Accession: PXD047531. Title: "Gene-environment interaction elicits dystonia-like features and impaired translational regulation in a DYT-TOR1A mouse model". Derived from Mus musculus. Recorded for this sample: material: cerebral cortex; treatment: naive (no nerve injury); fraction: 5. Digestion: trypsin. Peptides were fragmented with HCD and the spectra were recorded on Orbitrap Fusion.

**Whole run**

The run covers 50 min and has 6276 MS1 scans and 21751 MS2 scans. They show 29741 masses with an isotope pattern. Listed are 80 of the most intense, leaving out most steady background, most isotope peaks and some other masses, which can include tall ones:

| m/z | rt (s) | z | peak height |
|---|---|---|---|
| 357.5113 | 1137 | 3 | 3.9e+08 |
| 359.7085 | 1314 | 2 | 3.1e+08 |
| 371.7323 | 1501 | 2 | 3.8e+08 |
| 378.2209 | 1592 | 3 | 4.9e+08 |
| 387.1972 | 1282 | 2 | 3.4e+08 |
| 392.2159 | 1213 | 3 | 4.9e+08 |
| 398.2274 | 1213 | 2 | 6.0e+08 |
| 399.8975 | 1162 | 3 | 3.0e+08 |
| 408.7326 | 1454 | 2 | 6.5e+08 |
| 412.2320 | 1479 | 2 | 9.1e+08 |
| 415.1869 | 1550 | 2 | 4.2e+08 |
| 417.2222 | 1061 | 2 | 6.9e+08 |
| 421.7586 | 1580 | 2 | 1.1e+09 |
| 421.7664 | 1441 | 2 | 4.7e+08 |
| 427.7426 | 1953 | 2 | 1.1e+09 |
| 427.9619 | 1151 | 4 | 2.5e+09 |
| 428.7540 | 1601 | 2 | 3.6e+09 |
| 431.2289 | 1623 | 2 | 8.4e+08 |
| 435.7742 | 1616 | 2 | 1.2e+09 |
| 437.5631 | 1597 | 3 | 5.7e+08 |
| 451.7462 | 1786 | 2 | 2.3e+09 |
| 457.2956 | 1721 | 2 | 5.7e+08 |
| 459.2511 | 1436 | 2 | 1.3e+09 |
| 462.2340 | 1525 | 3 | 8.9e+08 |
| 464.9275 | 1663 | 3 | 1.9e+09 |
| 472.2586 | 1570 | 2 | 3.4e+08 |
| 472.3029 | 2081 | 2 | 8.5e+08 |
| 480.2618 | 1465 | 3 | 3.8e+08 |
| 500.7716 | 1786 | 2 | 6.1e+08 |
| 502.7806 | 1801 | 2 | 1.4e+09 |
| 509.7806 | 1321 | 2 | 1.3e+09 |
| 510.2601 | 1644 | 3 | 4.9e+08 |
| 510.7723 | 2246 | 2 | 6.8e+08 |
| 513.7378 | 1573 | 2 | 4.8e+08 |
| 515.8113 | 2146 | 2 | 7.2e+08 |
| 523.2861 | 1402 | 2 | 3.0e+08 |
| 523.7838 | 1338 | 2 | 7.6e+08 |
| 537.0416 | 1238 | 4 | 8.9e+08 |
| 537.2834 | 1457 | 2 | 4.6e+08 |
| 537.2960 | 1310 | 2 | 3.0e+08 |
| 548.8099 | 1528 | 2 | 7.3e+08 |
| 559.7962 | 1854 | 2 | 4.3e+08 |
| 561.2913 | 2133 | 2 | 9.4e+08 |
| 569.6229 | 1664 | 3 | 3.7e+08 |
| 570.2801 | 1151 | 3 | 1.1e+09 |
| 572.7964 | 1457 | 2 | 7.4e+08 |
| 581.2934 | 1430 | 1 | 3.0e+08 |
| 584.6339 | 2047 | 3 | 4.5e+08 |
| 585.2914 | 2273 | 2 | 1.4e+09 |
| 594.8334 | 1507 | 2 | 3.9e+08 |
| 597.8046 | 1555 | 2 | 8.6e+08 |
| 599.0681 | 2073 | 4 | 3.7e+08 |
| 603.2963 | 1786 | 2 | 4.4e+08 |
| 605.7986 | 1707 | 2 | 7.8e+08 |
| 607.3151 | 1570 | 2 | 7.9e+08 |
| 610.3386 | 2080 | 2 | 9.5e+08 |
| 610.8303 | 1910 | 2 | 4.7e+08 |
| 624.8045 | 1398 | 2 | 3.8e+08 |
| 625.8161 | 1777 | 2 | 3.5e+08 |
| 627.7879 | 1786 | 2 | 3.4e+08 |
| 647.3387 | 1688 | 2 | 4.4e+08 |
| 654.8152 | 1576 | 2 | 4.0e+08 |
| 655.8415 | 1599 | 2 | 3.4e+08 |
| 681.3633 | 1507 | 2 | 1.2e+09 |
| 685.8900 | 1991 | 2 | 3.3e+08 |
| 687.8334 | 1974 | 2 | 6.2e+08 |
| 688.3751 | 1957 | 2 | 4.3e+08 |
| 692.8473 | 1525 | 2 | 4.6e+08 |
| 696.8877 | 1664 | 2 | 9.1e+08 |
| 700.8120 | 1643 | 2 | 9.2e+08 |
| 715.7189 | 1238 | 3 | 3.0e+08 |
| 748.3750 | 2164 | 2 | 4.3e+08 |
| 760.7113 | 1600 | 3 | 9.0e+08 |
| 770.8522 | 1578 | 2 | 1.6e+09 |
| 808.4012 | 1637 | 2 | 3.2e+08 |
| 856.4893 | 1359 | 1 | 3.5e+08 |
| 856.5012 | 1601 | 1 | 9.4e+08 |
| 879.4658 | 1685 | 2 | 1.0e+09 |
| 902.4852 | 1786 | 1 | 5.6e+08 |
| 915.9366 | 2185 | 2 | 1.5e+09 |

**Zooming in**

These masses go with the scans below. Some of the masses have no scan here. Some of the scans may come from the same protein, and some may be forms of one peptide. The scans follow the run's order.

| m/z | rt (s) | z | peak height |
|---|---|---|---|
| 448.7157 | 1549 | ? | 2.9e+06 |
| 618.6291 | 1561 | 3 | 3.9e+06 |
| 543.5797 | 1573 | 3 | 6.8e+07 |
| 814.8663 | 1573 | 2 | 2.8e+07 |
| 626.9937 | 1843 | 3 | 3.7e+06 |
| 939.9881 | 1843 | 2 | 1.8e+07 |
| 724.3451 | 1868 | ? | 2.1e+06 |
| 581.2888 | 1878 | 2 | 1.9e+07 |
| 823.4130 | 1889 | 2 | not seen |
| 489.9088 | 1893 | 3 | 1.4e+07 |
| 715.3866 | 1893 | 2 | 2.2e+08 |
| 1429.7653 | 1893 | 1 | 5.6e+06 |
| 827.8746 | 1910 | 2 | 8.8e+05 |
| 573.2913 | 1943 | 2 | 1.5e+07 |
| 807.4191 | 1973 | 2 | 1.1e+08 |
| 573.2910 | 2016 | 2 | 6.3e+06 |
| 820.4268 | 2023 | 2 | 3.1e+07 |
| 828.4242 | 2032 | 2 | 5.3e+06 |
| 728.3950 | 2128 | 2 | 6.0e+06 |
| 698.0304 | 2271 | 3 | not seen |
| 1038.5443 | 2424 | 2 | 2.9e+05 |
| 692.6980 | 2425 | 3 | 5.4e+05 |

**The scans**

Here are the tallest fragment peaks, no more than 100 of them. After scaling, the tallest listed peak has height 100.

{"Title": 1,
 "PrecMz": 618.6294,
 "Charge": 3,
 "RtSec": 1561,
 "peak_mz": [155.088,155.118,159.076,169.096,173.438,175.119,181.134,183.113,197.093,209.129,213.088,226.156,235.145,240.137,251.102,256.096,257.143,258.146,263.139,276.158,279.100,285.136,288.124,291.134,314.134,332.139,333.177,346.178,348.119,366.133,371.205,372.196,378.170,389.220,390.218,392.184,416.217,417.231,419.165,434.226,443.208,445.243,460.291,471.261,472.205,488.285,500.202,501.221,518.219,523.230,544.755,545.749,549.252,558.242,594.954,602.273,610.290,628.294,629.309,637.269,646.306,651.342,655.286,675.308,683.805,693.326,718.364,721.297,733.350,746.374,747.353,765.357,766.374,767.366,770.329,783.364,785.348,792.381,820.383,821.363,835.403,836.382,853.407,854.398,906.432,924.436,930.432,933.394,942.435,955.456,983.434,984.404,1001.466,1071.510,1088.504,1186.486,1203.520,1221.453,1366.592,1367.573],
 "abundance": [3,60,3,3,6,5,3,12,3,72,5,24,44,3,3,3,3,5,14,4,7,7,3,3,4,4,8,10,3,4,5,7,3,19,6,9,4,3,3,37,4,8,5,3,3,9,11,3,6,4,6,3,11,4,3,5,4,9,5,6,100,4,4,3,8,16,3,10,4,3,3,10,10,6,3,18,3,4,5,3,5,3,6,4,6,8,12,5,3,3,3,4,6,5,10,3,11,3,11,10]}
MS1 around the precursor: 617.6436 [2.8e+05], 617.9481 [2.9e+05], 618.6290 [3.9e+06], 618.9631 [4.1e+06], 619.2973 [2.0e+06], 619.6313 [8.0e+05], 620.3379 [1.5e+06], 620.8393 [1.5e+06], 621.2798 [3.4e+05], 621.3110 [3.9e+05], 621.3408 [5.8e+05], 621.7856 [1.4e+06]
Assignment: (+26.02)-AKYVYDSAFHPDTGEK (fairly high, 85%)
Protein: Sideroflexin-3 (Sfxn3, Q91V61)
Fragment assignments:
159.076,internal-SA
209.129,b2-NH3+
213.088,internal-PD
226.156,b2+
235.145,internal-YV-CO
251.102,internal-YD-CO
258.146,y2-H2O+
263.139,internal-YV
276.158,y2+
279.100,internal-YD
285.136,internal-FH
314.134,internal-PDT
333.177,y3+
348.119,internal-YDS-H2O
366.133,internal-YDS
371.205,b3-H2O+
372.196,b3-NH3+
389.220,b3+
392.184,y7++
416.217,y4-H2O+
434.226,y4+
460.291,a4+
471.261,b4-NH3+
488.285,b4+
500.202,internal-PDTGE
544.755,y10++
549.252,y5+
602.273,y11++
628.294,y6-H2O+
646.306,y6+
651.342,b5+
683.805,y12++
765.357,y7-H2O+
766.374,b6+
783.364,y7+
835.403,b7-H2O+
836.382,b7-NH3+
853.407,b7+
854.398,b15++
906.432,b8-H2O+
924.436,b8+
930.432,y8+
1001.466,y9+
1071.510,b9+
1088.504,y10+
1186.486,y11-NH3+
1203.520,y11+
1366.592,y12+

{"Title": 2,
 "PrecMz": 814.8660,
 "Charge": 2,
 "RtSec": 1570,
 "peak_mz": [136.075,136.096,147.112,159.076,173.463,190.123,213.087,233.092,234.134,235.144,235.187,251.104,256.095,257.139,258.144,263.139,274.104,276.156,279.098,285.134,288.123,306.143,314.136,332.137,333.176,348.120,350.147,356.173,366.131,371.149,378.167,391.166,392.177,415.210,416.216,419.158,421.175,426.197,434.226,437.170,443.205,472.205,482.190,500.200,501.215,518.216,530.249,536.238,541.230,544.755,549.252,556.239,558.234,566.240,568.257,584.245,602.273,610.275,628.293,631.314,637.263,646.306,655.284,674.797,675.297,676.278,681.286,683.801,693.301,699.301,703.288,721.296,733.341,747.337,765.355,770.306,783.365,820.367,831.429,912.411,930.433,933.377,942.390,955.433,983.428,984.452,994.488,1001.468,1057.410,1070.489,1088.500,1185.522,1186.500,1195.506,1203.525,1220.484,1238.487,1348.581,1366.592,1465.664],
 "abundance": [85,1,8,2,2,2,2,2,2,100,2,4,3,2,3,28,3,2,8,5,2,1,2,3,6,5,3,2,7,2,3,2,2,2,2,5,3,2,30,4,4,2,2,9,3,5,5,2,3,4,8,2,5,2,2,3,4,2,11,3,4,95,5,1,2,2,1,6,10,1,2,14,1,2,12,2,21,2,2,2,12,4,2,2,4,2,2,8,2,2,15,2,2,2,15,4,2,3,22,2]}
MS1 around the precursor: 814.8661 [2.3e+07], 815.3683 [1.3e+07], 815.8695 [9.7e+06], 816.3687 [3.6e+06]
Relative to scan 1, this peptide measures about 225.15 Da lighter. Recurring here: scan 1's y8+, y9+, y10+, y10++, y11+, y11++, y12+ and y12++. Moved by the same mass: that scan's b4+ to 263.139 (b2+ here), b6+ to 541.230 (b4+ here), b8+ to 699.301 (b6+ here).
Assignment: YVYDSAFHPDTGEK (high, 99%)
Protein: Sideroflexin-3 (Sfxn3, Q91V61)
Fragment assignments:
136.075,Imm-Y
147.112,y1+
159.076,internal-SA
213.087,internal-PD
235.144,a2+
251.104,internal-YD-CO
256.095,internal-DSA-H2O
257.139,internal-FH-CO
258.144,y2-H2O+
263.139,b2+
274.104,internal-DSA
276.156,y2+
279.098,internal-YD
285.134,internal-FH
306.143,internal-SAF
314.136,internal-PDT
333.176,y3+
348.120,internal-YDS-H2O
350.147,internal-HPD
356.173,internal-AFH
366.131,internal-YDS
378.167,internal-VYD
416.216,y4-H2O+
421.175,internal-DSAF
434.226,y4+
437.170,internal-YDSA
443.205,internal-SAFH
500.200,internal-PDTGE
536.238,y10-NH3++
541.230,b4+
544.755,y10++
549.252,y5+
602.273,y11++
628.293,y6-H2O+
646.306,y6+
674.797,y12-H2O++
675.297,y12-H2O++ 13C
681.286,b6-H2O+
683.801,y12++
699.301,b6+
733.341,y13++
765.355,y7-H2O+
783.365,y7+
930.433,y8+
955.433,a8+
983.428,b8+
984.452,y9-NH3+
1001.468,y9+
1070.489,y10-H2O+
1088.500,y10+
1185.522,y11-H2O+
1186.500,y11-NH3+
1195.506,b10+
1203.525,y11+
1348.581,y12-H2O+
1366.592,y12+
1465.664,y13+

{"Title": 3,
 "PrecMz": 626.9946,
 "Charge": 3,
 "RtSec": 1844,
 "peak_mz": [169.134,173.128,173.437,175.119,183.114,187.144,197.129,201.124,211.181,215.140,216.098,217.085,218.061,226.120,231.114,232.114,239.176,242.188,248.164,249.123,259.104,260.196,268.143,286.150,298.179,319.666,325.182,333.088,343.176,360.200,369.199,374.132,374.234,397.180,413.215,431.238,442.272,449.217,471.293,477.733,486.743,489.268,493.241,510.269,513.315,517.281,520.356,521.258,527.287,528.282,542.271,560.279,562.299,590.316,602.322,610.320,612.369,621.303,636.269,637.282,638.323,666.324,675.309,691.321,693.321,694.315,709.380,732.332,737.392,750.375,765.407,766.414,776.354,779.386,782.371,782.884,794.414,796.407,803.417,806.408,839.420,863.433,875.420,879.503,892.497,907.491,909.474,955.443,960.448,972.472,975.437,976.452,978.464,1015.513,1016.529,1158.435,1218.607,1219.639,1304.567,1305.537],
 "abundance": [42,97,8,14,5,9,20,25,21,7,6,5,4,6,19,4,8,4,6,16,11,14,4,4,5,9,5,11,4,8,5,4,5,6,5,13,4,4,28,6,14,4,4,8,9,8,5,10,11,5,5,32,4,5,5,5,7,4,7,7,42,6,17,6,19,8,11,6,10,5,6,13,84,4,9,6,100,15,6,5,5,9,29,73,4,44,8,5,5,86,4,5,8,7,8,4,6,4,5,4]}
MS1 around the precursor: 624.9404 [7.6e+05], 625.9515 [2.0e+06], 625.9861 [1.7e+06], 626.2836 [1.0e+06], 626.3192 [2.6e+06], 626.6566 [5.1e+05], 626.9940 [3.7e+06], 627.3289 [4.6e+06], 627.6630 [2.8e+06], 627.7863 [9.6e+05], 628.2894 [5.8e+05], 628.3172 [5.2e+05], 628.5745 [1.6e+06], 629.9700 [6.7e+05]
Assignment: (-17.03)-QRELQVGIPVTDEAGQR (high, 99%)
Protein: Sideroflexin-3 (Sfxn3, Q91V61)
Fragment assignments:
169.134,internal-PV-CO
173.128,internal-VT-CO
175.119,y1+
183.114,internal-VT-H2O
197.129,internal-PV
201.124,internal-VT
268.143,b2+
286.150,y2-NH3+
298.179,internal-PVT
319.666,b5++
343.176,y3-NH3+
360.200,y3+
369.199,b6++
397.180,b3+
431.238,y4+
477.733,y9-H2O++
486.743,y9++
493.241,b4-NH3+
510.269,b4+
542.271,y5-H2O+
560.279,y5+
621.303,b5-NH3+
638.323,b5+
675.309,y6+
737.392,b6+
776.354,y7+
794.414,b7+
806.408,y15++
875.420,y8+
879.503,a8+
907.491,b8+
955.443,y9-NH3+
972.472,y9+

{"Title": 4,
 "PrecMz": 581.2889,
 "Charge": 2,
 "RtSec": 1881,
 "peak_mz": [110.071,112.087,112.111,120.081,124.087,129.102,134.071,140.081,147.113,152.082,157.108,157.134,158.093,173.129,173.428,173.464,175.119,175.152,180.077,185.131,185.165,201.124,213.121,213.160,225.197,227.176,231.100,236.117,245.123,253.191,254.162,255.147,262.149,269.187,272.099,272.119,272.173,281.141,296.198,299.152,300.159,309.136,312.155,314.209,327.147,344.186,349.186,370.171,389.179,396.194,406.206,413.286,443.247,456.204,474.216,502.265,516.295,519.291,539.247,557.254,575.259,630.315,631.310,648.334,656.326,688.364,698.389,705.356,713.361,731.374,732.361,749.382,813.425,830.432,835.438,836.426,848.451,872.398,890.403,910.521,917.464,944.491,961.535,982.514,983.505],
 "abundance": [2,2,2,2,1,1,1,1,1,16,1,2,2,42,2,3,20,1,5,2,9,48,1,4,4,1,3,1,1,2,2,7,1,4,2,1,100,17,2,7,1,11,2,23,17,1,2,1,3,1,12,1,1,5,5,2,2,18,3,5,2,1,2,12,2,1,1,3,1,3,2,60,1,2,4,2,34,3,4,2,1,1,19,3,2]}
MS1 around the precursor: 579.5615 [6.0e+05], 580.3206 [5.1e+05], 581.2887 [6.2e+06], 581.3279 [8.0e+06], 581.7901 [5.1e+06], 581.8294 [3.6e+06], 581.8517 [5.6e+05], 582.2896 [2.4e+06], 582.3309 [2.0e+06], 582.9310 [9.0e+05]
Assignment: (+42.01)-HFFTVTDPR (fairly high, 90%)
Protein: Sideroflexin-3 (Sfxn3, Q91V61) (or a close relative)
Fragment assignments:
110.071,Imm-H
112.087,Imm-R-NH3
120.081,Imm-F
152.082,a1+
157.108,y1-H2O+
158.093,y1-NH3+
175.119,y1+
180.077,b1+
236.117,y4-NH3++
254.162,y2-H2O+
255.147,y2-NH3+
272.173,y2+
299.152,a2+
309.136,b2-H2O+
327.147,b2+
370.171,y3-NH3+
396.194,internal-FFT
456.204,b3-H2O+
474.216,b3+
557.254,b4-H2O+
575.259,b4+
656.326,b5-H2O+
688.364,y6+
835.438,y7+
872.398,b7-H2O+
890.403,b7+
982.514,y8+

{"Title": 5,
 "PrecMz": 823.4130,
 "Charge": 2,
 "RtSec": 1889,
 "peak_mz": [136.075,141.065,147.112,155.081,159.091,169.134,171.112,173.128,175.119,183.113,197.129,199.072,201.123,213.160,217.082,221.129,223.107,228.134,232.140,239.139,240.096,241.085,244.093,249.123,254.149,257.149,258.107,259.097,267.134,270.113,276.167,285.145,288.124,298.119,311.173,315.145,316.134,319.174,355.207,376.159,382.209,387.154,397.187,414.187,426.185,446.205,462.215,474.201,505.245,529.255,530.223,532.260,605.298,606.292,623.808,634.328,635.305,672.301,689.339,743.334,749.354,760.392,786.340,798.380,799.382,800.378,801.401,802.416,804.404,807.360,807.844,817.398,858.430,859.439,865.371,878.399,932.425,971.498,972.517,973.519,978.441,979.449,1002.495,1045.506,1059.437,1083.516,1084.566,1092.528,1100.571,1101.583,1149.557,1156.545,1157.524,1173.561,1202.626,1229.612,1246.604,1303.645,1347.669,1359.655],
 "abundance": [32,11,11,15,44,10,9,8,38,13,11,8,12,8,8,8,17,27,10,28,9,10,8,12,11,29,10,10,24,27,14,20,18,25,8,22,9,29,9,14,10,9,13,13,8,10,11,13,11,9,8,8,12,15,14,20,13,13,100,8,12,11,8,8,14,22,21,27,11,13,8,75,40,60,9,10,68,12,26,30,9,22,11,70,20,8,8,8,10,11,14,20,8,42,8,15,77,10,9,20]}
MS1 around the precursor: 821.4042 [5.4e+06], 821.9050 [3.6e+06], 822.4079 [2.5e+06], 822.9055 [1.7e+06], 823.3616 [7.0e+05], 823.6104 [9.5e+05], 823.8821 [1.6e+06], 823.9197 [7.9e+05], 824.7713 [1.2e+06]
Assignment: AGVATPGLTEDQLW(+31.99)R (fairly high, 90%)
Protein: Sideroflexin-3 (Sfxn3, Q91V61)
Fragment assignments:
159.091,Imm-W
175.119,y1+
228.134,b3+
376.159,y2-NH3+
382.209,b5-H2O+
623.808,y10++
634.328,y4+
749.354,y5+
878.399,y6+
979.449,y7+
1092.528,y8+
1149.557,y9+
1246.604,y10+
1347.669,y11+

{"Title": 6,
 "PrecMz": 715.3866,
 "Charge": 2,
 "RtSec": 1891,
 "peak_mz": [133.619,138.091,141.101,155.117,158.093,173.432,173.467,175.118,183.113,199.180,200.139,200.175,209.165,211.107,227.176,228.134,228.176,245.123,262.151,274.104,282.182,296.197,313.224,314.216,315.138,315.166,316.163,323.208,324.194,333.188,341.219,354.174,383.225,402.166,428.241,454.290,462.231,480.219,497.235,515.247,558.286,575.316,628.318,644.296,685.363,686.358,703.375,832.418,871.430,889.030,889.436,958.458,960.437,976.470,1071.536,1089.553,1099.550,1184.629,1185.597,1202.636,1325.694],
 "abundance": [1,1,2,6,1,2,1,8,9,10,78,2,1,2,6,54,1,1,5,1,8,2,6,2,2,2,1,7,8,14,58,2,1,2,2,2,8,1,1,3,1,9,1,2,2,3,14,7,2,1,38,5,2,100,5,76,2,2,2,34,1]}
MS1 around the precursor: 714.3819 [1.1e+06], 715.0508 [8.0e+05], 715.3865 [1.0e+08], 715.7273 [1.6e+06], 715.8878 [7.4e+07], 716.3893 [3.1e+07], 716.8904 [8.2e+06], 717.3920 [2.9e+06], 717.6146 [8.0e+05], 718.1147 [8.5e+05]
Assignment: NLLLSGEQLEASR (high, 99%)
Protein: Sideroflexin-3 (Sfxn3, Q91V61)
Fragment assignments:
158.093,y1-NH3+
175.118,y1+
199.180,internal-LL-CO
200.139,a2+
211.107,b2-NH3+
227.176,internal-LL
228.134,b2+
245.123,y2-NH3+
262.151,y2+
274.104,internal-SGE
313.224,a3+
316.163,y3-NH3+
323.208,b3-H2O+
324.194,b3-NH3+
333.188,y3+
341.219,b3+
462.231,y4+
558.286,y5-NH3+
575.316,y5+
685.363,y6-H2O+
703.375,y6+
832.418,y7+
871.430,y8-H2O+
889.436,y8+
958.458,y9-H2O+
976.470,y9+
1071.536,y10-H2O+
1089.553,y10+
1184.629,y11-H2O+
1202.636,y11+

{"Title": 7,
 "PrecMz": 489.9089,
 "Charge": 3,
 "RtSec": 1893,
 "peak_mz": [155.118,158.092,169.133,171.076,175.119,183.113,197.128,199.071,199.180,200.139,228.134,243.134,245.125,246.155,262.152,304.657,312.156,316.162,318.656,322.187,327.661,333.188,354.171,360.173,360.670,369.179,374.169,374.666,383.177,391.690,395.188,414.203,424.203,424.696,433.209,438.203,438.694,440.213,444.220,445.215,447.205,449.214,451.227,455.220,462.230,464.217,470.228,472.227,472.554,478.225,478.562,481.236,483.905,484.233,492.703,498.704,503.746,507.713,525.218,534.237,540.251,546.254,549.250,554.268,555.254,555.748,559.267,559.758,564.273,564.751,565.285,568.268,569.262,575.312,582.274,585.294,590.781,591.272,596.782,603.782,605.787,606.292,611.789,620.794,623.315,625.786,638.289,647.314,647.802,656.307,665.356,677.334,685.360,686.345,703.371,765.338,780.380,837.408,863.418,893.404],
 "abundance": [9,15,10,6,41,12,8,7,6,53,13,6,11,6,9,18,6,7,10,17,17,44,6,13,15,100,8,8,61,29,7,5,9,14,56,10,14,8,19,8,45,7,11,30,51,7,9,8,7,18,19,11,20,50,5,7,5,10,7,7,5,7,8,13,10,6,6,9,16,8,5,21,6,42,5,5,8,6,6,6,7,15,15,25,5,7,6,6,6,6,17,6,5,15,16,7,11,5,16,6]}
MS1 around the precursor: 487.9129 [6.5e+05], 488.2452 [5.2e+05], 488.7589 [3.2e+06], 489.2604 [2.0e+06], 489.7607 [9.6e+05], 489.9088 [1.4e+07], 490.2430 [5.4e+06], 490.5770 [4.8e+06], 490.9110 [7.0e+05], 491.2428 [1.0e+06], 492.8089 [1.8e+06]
Against scan 6, this peptide measures about 37.95 Da heavier. Shared peaks include scan 6's b2+, y1+, y2+, y3+, y4+, y5+ and y6+.
Assignment: NLLLSGEQLEASR with a calcium ion in place of two protons (+37.947 Da) (unlocalised) (fairly high, 90%)
Protein: Sideroflexin-3 (Sfxn3, Q91V61)
Fragment assignments:
158.092,y1-NH3+
175.119,y1+
200.139,a2+
228.134,b2+
245.125,y2-NH3+
262.152,y2+
316.162,y3-NH3+
333.188,y3+
444.220,y4-H2O+
462.230,y4+
483.905,precursor-H2O+++
484.233,precursor-NH3+++
498.704,y9-H2O++
507.713,y9++
555.254,y10-H2O++
555.748,y10-NH3++
575.312,y5+
611.789,y11-H2O++
620.794,y11++
677.334,y12++
685.360,y6-H2O+
686.345,y6-NH3+
703.371,y6+
765.338,b7+
893.404,b8+

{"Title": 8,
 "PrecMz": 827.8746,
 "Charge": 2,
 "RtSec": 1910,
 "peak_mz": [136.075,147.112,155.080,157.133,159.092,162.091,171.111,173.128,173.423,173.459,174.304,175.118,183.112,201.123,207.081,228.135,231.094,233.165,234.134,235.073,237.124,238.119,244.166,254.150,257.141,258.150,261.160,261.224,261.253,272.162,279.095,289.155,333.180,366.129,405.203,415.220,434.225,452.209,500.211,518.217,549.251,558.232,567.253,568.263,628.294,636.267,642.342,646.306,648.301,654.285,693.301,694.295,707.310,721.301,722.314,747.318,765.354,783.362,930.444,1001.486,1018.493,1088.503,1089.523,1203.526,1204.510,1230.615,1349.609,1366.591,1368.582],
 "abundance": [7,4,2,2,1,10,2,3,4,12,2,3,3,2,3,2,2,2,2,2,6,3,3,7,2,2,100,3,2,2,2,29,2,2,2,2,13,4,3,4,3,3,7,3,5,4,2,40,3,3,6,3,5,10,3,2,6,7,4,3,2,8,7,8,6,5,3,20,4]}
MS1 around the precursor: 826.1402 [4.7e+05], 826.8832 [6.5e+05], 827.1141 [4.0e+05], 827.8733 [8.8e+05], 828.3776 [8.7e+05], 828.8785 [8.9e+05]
Compared with scan 2, this peptide measures about 26.02 Da heavier. Shared peaks include that scan's y5+, y6+, y7+, y8+, y9+, y10+, y11+ and y12+. Moved by the same mass: that scan's b2+ to 289.155, b4+ to 567.253.
Assignment: (+26.02)-YVYDSAFHPDTGEK (fairly high, 90%)
Protein: Sideroflexin-3 (Sfxn3, Q91V61)
Fragment assignments:
136.075,Imm-Y
147.112,y1+
162.091,a1+
258.150,y2-H2O+
261.160,a2+
289.155,b2+
333.180,y3+
366.129,internal-YDS
434.225,y4+
452.209,b3+
549.251,y5+
567.253,b4+
628.294,y6-H2O+
636.267,b5-H2O+
646.306,y6+
654.285,b5+
707.310,b6-H2O+
765.354,y7-H2O+
783.362,y7+
930.444,y8+
1001.486,y9+
1088.503,y10+
1203.526,y11+
1366.591,y12+

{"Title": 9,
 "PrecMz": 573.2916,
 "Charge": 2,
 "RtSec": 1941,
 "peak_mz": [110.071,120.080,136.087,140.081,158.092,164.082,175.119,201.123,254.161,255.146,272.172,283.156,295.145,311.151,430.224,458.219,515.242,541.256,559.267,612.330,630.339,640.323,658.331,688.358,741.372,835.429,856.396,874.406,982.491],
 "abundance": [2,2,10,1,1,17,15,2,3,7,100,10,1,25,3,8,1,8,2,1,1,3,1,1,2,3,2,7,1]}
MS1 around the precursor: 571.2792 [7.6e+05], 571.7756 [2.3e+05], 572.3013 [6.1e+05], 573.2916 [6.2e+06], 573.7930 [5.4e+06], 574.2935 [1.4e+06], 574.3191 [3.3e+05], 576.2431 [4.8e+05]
Compared with scan 4, this peptide measures about 15.99 Da lighter. Recurring here: that scan's y1+, y2+, y6+ and y7+. Shifted by that mass: scan 4's b1+ to 164.082, b2+ to 311.151, b3+ to 458.219, b4+ to 559.267, b7+ to 874.406.
Assignment: (+26.02)-HFFTVTDPR (fairly high, 85%)
Protein: Sideroflexin-3 (Sfxn3, Q91V61) (or a close relative)
Fragment assignments:
110.071,Imm-H
120.080,Imm-F
136.087,a1+
158.092,y1-NH3+
164.082,b1+
175.119,y1+
201.123,internal-TV
254.161,y2-H2O+
255.146,y2-NH3+
272.172,y2+
283.156,a2+
295.145,internal-FF
311.151,b2+
430.224,a3+
458.219,b3+
541.256,b4-H2O+
559.267,b4+
630.339,a5+
640.323,b5-H2O+
658.331,b5+
688.358,y6+
741.372,b6-H2O+
835.429,y7+
856.396,b7-H2O+
874.406,b7+
982.491,y8+

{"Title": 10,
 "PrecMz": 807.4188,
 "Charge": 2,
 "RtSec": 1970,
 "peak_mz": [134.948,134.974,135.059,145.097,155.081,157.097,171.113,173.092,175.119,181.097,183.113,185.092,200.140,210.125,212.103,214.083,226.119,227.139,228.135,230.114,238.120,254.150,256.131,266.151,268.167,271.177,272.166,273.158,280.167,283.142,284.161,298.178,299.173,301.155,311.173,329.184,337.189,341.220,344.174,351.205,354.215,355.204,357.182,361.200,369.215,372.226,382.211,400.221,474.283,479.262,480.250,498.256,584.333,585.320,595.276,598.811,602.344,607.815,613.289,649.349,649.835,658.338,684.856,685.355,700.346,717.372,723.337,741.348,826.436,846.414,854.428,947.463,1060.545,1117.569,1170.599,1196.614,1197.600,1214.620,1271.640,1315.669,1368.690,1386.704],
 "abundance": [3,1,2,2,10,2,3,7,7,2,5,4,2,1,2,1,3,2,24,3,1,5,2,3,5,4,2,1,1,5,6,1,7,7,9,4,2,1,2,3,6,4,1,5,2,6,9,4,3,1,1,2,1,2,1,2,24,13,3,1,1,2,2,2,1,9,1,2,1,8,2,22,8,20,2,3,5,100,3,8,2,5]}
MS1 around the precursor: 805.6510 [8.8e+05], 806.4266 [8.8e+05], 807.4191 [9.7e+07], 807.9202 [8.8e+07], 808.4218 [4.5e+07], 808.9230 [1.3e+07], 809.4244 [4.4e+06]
Against scan 5, the neutral mass is about 31.99 Da lighter. Recurring here: that scan's b3+ and y1+. Moved by the same mass: that scan's y4+ to 602.344, y5+ to 717.372, y6+ to 846.414, y7+ to 947.463, y8+ to 1060.545.
Assignment: AGVATPGLTEDQLWR (high, 99%)
Protein: Sideroflexin-3 (Sfxn3, Q91V61)
Fragment assignments:
145.097,internal-AT-CO
155.081,internal-PG
157.097,internal-GV
171.113,internal-VA
173.092,internal-AT
175.119,y1+
200.140,a3+
210.125,b3-H2O+
228.135,b3+
238.120,internal-TPG-H2O
256.131,internal-TPG
268.167,internal-PGL
271.177,a4+
299.173,b4+
329.184,internal-GVAT
344.174,y2-NH3+
361.200,y2+
369.215,internal-VATP
372.226,a5+
382.211,b5-H2O+
400.221,b5+
474.283,y3+
479.262,b6-H2O+
498.256,internal-PGLTE
584.333,y4-H2O+
585.320,y4-NH3+
598.811,y10-H2O++
602.344,y4+
607.815,y10++
613.289,internal-PGLTED
658.338,y11++
684.856,y12-H2O++
685.355,y12-H2O++ 13C
700.346,y5-NH3+
717.372,y5+
846.414,y6+
947.463,y7+
1060.545,y8+
1117.569,y9+
1196.614,y10-H2O+
1197.600,y10-NH3+
1214.620,y10+
1315.669,y11+
1368.690,y12-H2O+
1386.704,y12+

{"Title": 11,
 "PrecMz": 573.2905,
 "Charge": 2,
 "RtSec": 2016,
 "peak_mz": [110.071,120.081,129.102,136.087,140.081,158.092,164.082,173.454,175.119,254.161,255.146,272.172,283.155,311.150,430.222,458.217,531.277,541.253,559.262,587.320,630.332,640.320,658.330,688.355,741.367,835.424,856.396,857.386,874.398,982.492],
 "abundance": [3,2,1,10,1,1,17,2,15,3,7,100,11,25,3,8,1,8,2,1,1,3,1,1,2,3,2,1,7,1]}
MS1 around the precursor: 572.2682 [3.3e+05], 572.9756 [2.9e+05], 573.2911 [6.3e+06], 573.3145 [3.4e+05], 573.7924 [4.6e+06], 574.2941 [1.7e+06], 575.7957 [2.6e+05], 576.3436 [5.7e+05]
The same precursor as scan 9. Recurring here: that scan's b4+, b5+, b7+, y1+, y2+, y6+, y7+ and y8+.
Assignment: (+26.02)-HFFTVTDPR (fairly high, 90%)
Protein: Sideroflexin-3 (Sfxn3, Q91V61) (or a close relative)
Fragment assignments:
110.071,Imm-H
120.081,Imm-F
136.087,a1+
158.092,y1-NH3+
164.082,b1+
175.119,y1+
254.161,y2-H2O+
255.146,y2-NH3+
272.172,y2+
283.155,a2+
311.150,b2+
430.222,a3+
458.217,b3+
541.253,b4-H2O+
559.262,b4+
587.320,y5+
630.332,a5+
640.320,b5-H2O+
658.330,b5+
688.355,y6+
741.367,b6-H2O+
835.424,y7+
856.396,b7-H2O+
874.398,b7+
982.492,y8+

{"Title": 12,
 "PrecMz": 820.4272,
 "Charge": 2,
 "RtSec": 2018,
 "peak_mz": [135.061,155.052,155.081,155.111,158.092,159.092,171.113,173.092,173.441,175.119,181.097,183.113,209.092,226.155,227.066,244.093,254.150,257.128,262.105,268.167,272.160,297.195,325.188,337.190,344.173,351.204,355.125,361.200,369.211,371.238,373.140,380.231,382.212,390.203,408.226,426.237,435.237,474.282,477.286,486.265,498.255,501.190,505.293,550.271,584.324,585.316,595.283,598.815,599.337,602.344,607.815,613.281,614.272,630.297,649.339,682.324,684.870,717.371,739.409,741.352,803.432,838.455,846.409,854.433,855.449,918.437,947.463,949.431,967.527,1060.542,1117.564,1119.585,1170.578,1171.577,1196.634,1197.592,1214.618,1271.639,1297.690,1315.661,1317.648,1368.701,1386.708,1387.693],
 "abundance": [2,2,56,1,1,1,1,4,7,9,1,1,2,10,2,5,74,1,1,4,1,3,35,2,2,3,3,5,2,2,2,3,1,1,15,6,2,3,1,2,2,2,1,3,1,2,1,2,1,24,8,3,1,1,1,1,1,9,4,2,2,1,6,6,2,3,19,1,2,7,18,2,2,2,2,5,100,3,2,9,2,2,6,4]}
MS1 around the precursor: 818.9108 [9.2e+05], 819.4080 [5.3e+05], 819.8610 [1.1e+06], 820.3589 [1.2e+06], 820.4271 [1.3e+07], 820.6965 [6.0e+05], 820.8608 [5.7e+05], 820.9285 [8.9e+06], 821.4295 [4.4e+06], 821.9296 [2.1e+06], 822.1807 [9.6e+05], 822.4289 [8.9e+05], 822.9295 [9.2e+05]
Against scan 10, the neutral mass is about 26.02 Da heavier. Shared peaks include that scan's y6+, y7+, y8+, y9+, y10+, y10++, y11+ and y12+. Moved by the same mass: scan 10's b3+ to 254.150, b4+ to 325.188, b5+ to 426.237.
Assignment: (+26.02)-AGVATPGLTEDQLWR (fairly high, 90%)
Protein: Sideroflexin-3 (Sfxn3, Q91V61)
Fragment assignments:
155.081,b2+
158.092,y1-NH3+
159.092,Imm-W
171.113,internal-VA
173.092,internal-AT
175.119,y1+
226.155,a3+
244.093,internal-DQ
254.150,b3+
268.167,internal-PGL
272.160,internal-VAT
297.195,a4+
325.188,b4+
344.173,y2-NH3+
361.200,y2+
369.211,internal-VATP
408.226,b5-H2O+
426.237,b5+
474.282,y3+
498.255,internal-PGLTE
550.271,y9-H2O++
585.316,y4-NH3+
598.815,y10-H2O++
602.344,y4+
607.815,y10++
613.281,internal-PGLTED
649.339,y11-H2O++
717.371,y5+
846.409,y6+
947.463,y7+
1060.542,y8+
1117.564,y9+
1197.592,y10-NH3+
1214.618,y10+
1315.661,y11+
1368.701,y12-H2O+
1386.708,y12+

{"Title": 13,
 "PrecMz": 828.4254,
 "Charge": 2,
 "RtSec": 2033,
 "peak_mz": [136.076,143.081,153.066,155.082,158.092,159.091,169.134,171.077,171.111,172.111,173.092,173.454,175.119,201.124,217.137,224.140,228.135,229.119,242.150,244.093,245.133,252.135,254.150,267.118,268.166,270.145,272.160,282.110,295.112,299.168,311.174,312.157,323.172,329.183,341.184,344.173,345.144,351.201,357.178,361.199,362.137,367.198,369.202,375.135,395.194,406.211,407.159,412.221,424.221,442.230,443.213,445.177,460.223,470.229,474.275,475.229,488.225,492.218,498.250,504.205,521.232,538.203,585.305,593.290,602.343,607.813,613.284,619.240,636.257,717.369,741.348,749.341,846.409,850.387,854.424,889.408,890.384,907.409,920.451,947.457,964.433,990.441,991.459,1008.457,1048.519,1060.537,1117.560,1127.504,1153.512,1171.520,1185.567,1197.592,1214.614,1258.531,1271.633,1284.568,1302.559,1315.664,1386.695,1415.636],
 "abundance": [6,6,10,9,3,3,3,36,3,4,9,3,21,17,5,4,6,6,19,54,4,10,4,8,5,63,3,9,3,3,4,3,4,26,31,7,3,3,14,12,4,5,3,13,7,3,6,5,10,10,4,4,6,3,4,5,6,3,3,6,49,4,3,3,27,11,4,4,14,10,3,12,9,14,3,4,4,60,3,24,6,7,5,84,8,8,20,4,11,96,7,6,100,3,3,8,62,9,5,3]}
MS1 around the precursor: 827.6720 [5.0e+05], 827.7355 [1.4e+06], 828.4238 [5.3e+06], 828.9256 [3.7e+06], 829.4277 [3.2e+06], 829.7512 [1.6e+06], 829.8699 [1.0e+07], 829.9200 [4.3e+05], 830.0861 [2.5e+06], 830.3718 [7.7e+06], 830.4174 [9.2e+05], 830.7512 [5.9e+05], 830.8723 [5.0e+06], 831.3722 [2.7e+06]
Against scan 10, the neutral mass is about 42.01 Da heavier. The peaks in common include that scan's y6+, y7+, y8+, y9+, y10+, y10++, y11+ and y12+. Moved by the same mass: that scan's b3+ to 270.145, b4+ to 341.184, b5+ to 442.230.
Assignment: (+42.01)-AGVATPGLTEDQLWR (medium, 75%)
Protein: Sideroflexin-3 (Sfxn3, Q91V61), if the peptide is right
Fragment assignments:
143.081,a2+
153.066,b2-H2O+
158.092,y1-NH3+
159.091,Imm-W
171.077,b2+
175.119,y1+
228.135,internal-GVA
242.150,a3+
252.135,b3-H2O+
254.150,internal-VAT-H2O
268.166,internal-PGL
270.145,b3+
272.160,internal-VAT
323.172,b4-H2O+
329.183,internal-GVAT
341.184,b4+
344.173,y2-NH3+
357.178,internal-DQL
361.199,y2+
424.221,b5-H2O+
442.230,b5+
602.343,y4+
607.813,y10++
613.284,internal-PGLTED
717.369,y5+
846.409,y6+
947.457,y7+
1060.537,y8+
1117.560,y9+
1197.592,y10-NH3+
1214.614,y10+
1315.664,y11+
1386.695,y12+

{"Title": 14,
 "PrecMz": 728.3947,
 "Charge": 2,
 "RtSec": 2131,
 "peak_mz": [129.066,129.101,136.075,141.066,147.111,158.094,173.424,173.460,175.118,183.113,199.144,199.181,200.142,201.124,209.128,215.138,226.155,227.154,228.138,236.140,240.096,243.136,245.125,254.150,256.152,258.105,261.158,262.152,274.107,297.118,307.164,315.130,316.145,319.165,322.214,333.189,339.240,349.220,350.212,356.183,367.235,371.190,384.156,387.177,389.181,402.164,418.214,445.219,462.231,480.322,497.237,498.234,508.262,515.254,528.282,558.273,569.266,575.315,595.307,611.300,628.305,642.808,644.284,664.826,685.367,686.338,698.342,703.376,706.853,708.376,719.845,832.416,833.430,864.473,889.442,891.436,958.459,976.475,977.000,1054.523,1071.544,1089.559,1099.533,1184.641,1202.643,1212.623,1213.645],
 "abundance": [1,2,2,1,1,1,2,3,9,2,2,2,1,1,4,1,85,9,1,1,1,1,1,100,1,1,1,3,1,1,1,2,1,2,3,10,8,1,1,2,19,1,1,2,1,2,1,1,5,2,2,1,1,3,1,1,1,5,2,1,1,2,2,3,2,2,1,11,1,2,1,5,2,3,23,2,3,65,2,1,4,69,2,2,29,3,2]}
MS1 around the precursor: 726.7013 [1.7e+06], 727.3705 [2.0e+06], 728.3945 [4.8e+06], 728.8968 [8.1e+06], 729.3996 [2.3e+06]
Relative to scan 6, the neutral mass is about 26.02 Da heavier. Recurring here: scan 6's y4+, y5+, y6+, y7+, y8+, y9+, y10+ and y11+. Moved by the same mass: that scan's b2+ to 254.150, b3+ to 367.235.
Assignment: (+26.02)-NLLLSGEQLEASR (fairly high, 85%)
Protein: Sideroflexin-3 (Sfxn3, Q91V61)
Fragment assignments:
141.066,b1+
158.094,y1-NH3+
175.118,y1+
183.113,internal-LS-H2O
201.124,internal-LS
215.138,internal-LE-CO
226.155,a2+
236.140,b2-H2O+
243.136,internal-LE
245.125,y2-NH3+
254.150,b2+
262.152,y2+
297.118,internal-GEQ-H2O
315.130,internal-GEQ
333.189,y3+
339.240,a3+
349.220,b3-H2O+
350.212,b3-NH3+
367.235,b3+
371.190,internal-EQL
402.164,internal-SGEQ
445.219,y8++
462.231,y4+
480.322,b4+
575.315,y5+
685.367,y6-H2O+
686.338,y6-NH3+
703.376,y6+
832.416,y7+
889.442,y8+
958.459,y9-H2O+
976.475,y9+
1071.544,y10-H2O+
1089.559,y10+
1184.641,y11-H2O+
1202.643,y11+

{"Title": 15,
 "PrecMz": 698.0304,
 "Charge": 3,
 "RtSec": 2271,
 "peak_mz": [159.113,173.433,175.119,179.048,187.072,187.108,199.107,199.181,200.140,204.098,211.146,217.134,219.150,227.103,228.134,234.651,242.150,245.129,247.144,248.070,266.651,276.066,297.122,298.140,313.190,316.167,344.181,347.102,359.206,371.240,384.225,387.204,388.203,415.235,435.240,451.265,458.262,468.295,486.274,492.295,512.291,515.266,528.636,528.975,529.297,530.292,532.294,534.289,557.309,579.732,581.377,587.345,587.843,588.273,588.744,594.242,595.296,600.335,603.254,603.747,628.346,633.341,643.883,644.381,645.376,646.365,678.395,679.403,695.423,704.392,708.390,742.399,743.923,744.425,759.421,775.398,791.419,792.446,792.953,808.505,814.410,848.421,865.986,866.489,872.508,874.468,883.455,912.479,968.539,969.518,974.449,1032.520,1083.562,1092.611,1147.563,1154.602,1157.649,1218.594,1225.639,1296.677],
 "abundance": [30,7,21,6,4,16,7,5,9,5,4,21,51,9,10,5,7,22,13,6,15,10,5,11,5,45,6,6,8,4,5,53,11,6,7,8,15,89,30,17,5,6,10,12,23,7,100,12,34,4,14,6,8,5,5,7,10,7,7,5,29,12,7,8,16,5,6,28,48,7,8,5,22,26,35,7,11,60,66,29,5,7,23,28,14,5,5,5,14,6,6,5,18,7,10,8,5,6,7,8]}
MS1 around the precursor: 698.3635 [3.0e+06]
Assignment: FVPFAAVAAAN(+0.98)C(+57.02)INIPLM(+15.99)R (high, 98%)
Protein: Sideroflexin-3 (Sfxn3, Q91V61) (or a close relative)
Fragment assignments:
175.119,y1+
219.150,a2+
234.651,y4-CH4SO++
242.150,internal-AAV
247.144,b2+
266.651,y4++
313.190,internal-AAVA
316.167,internal-PFA
347.102,internal-AN(+0.98)C(+57.02)
371.240,y3-CH4SO+
387.204,internal-PFAA
415.235,internal-VPFA
435.240,y3+
468.295,y4-CH4SO+
486.274,internal-PFAAV
515.266,y4-NH3+
532.294,y4+
557.309,internal-PFAAVA
581.377,y5-CH4SO+
628.346,y5-NH3+
633.341,b6+
645.376,y5+
695.423,y6-CH4SO+
742.399,y6-NH3+
759.421,y6+
808.505,y7-CH4SO+
872.508,y7+
968.539,y8-CH4SO+
1083.562,y9-CH4SO+
1147.563,y9+
1154.602,y10-CH4SO+
1218.594,y10+
1225.639,y11-CH4SO+
1296.677,y12-CH4SO+

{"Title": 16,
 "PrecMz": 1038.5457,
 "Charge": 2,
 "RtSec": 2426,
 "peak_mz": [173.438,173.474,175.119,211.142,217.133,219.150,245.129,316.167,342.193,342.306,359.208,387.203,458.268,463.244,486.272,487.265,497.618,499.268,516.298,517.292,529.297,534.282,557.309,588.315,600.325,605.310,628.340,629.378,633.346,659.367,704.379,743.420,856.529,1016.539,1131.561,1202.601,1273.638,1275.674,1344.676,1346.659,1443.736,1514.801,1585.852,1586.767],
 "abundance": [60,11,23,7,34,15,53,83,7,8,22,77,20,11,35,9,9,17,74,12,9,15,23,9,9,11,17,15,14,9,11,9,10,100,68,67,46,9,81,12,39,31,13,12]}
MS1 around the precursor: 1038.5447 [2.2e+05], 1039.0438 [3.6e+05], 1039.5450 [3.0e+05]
Compared with scan 15, the neutral mass is about 15.99 Da lighter. Shared peaks include scan 15's b6+ and y1+. Moved by the same mass: scan 15's y4+ to 516.298, y5+ to 629.378, y6+ to 743.420, y9+ to 1131.561, y10+ to 1202.601.
Assignment: FVPFAAVAAAN(+0.98)C(+57.02)INIPLMR (high, 99%)
Protein: Sideroflexin-3 (Sfxn3, Q91V61) (or a close relative)
Fragment assignments:
175.119,y1+
211.142,internal-IP
217.133,internal-PF-CO
219.150,a2+
245.129,internal-PF
316.167,internal-PFA
387.203,internal-PFAA
486.272,internal-PFAAV
499.268,y4-NH3+
516.298,y4+
557.309,internal-PFAAVA
629.378,y5+
633.346,b6+
743.420,y6+
1016.539,y8+
1131.561,y9+
1202.601,y10+
1273.638,y11+
1344.676,y12+
1443.736,y13+
1514.801,y14+

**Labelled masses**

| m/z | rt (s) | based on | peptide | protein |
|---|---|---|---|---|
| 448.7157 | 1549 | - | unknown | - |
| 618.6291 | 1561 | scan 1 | (+26.02)-AKYVYDSAFHPDTGEK | Sfxn3 |
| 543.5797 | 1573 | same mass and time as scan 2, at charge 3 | YVYDSAFHPDTGEK | Sfxn3 |
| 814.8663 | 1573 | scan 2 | YVYDSAFHPDTGEK | Sfxn3 |
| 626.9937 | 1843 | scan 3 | (-17.03)-QRELQVGIPVTDEAGQR | Sfxn3 |
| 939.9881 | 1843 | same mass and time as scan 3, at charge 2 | (-17.03)-QRELQVGIPVTDEAGQR | Sfxn3 |
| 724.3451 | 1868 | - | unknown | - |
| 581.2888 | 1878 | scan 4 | (+42.01)-HFFTVTDPR | Sfxn3 (or a close relative) |
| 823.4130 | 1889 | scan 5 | AGVATPGLTEDQLW(+31.99)R | Sfxn3 |
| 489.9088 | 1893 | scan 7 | NLLLSGEQLEASR + a calcium ion in place of two protons (+37.947 Da) (site open) | Sfxn3 |
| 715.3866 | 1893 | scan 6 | NLLLSGEQLEASR | Sfxn3 |
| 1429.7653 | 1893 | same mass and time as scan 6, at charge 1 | NLLLSGEQLEASR | Sfxn3 |
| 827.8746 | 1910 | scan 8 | (+26.02)-YVYDSAFHPDTGEK | Sfxn3 |
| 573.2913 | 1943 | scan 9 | (+26.02)-HFFTVTDPR | Sfxn3 (or a close relative) |
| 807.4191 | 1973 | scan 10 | AGVATPGLTEDQLWR | Sfxn3 |
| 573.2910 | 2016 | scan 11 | (+26.02)-HFFTVTDPR | Sfxn3 (or a close relative) |
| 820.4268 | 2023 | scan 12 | (+26.02)-AGVATPGLTEDQLWR | Sfxn3 |
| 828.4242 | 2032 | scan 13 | (+42.01)-AGVATPGLTEDQLWR (uncertain) | Sfxn3, if the peptide is right |
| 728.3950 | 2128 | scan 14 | (+26.02)-NLLLSGEQLEASR | Sfxn3 |
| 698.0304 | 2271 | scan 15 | FVPFAAVAAAN(+0.98)C(+57.02)INIPLM(+15.99)R | Sfxn3 (or a close relative) |
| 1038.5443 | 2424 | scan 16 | FVPFAAVAAAN(+0.98)C(+57.02)INIPLMR | Sfxn3 (or a close relative) |
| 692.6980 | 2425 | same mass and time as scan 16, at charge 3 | FVPFAAVAAAN(+0.98)C(+57.02)INIPLMR | Sfxn3 (or a close relative) |

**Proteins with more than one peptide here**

- Scans 1, 2, 3, 4, 5, 6, 7, 8, 9, 10, 11, 12, 14, 15 and 16: 7 peptides of Sideroflexin-3 (Sfxn3, Q91V61). These scans cover residues 26-47, 55-85 and 178-213 of its 321 residues. 2 of the peptides could also come from a close relative. Scan 13 may belong here too.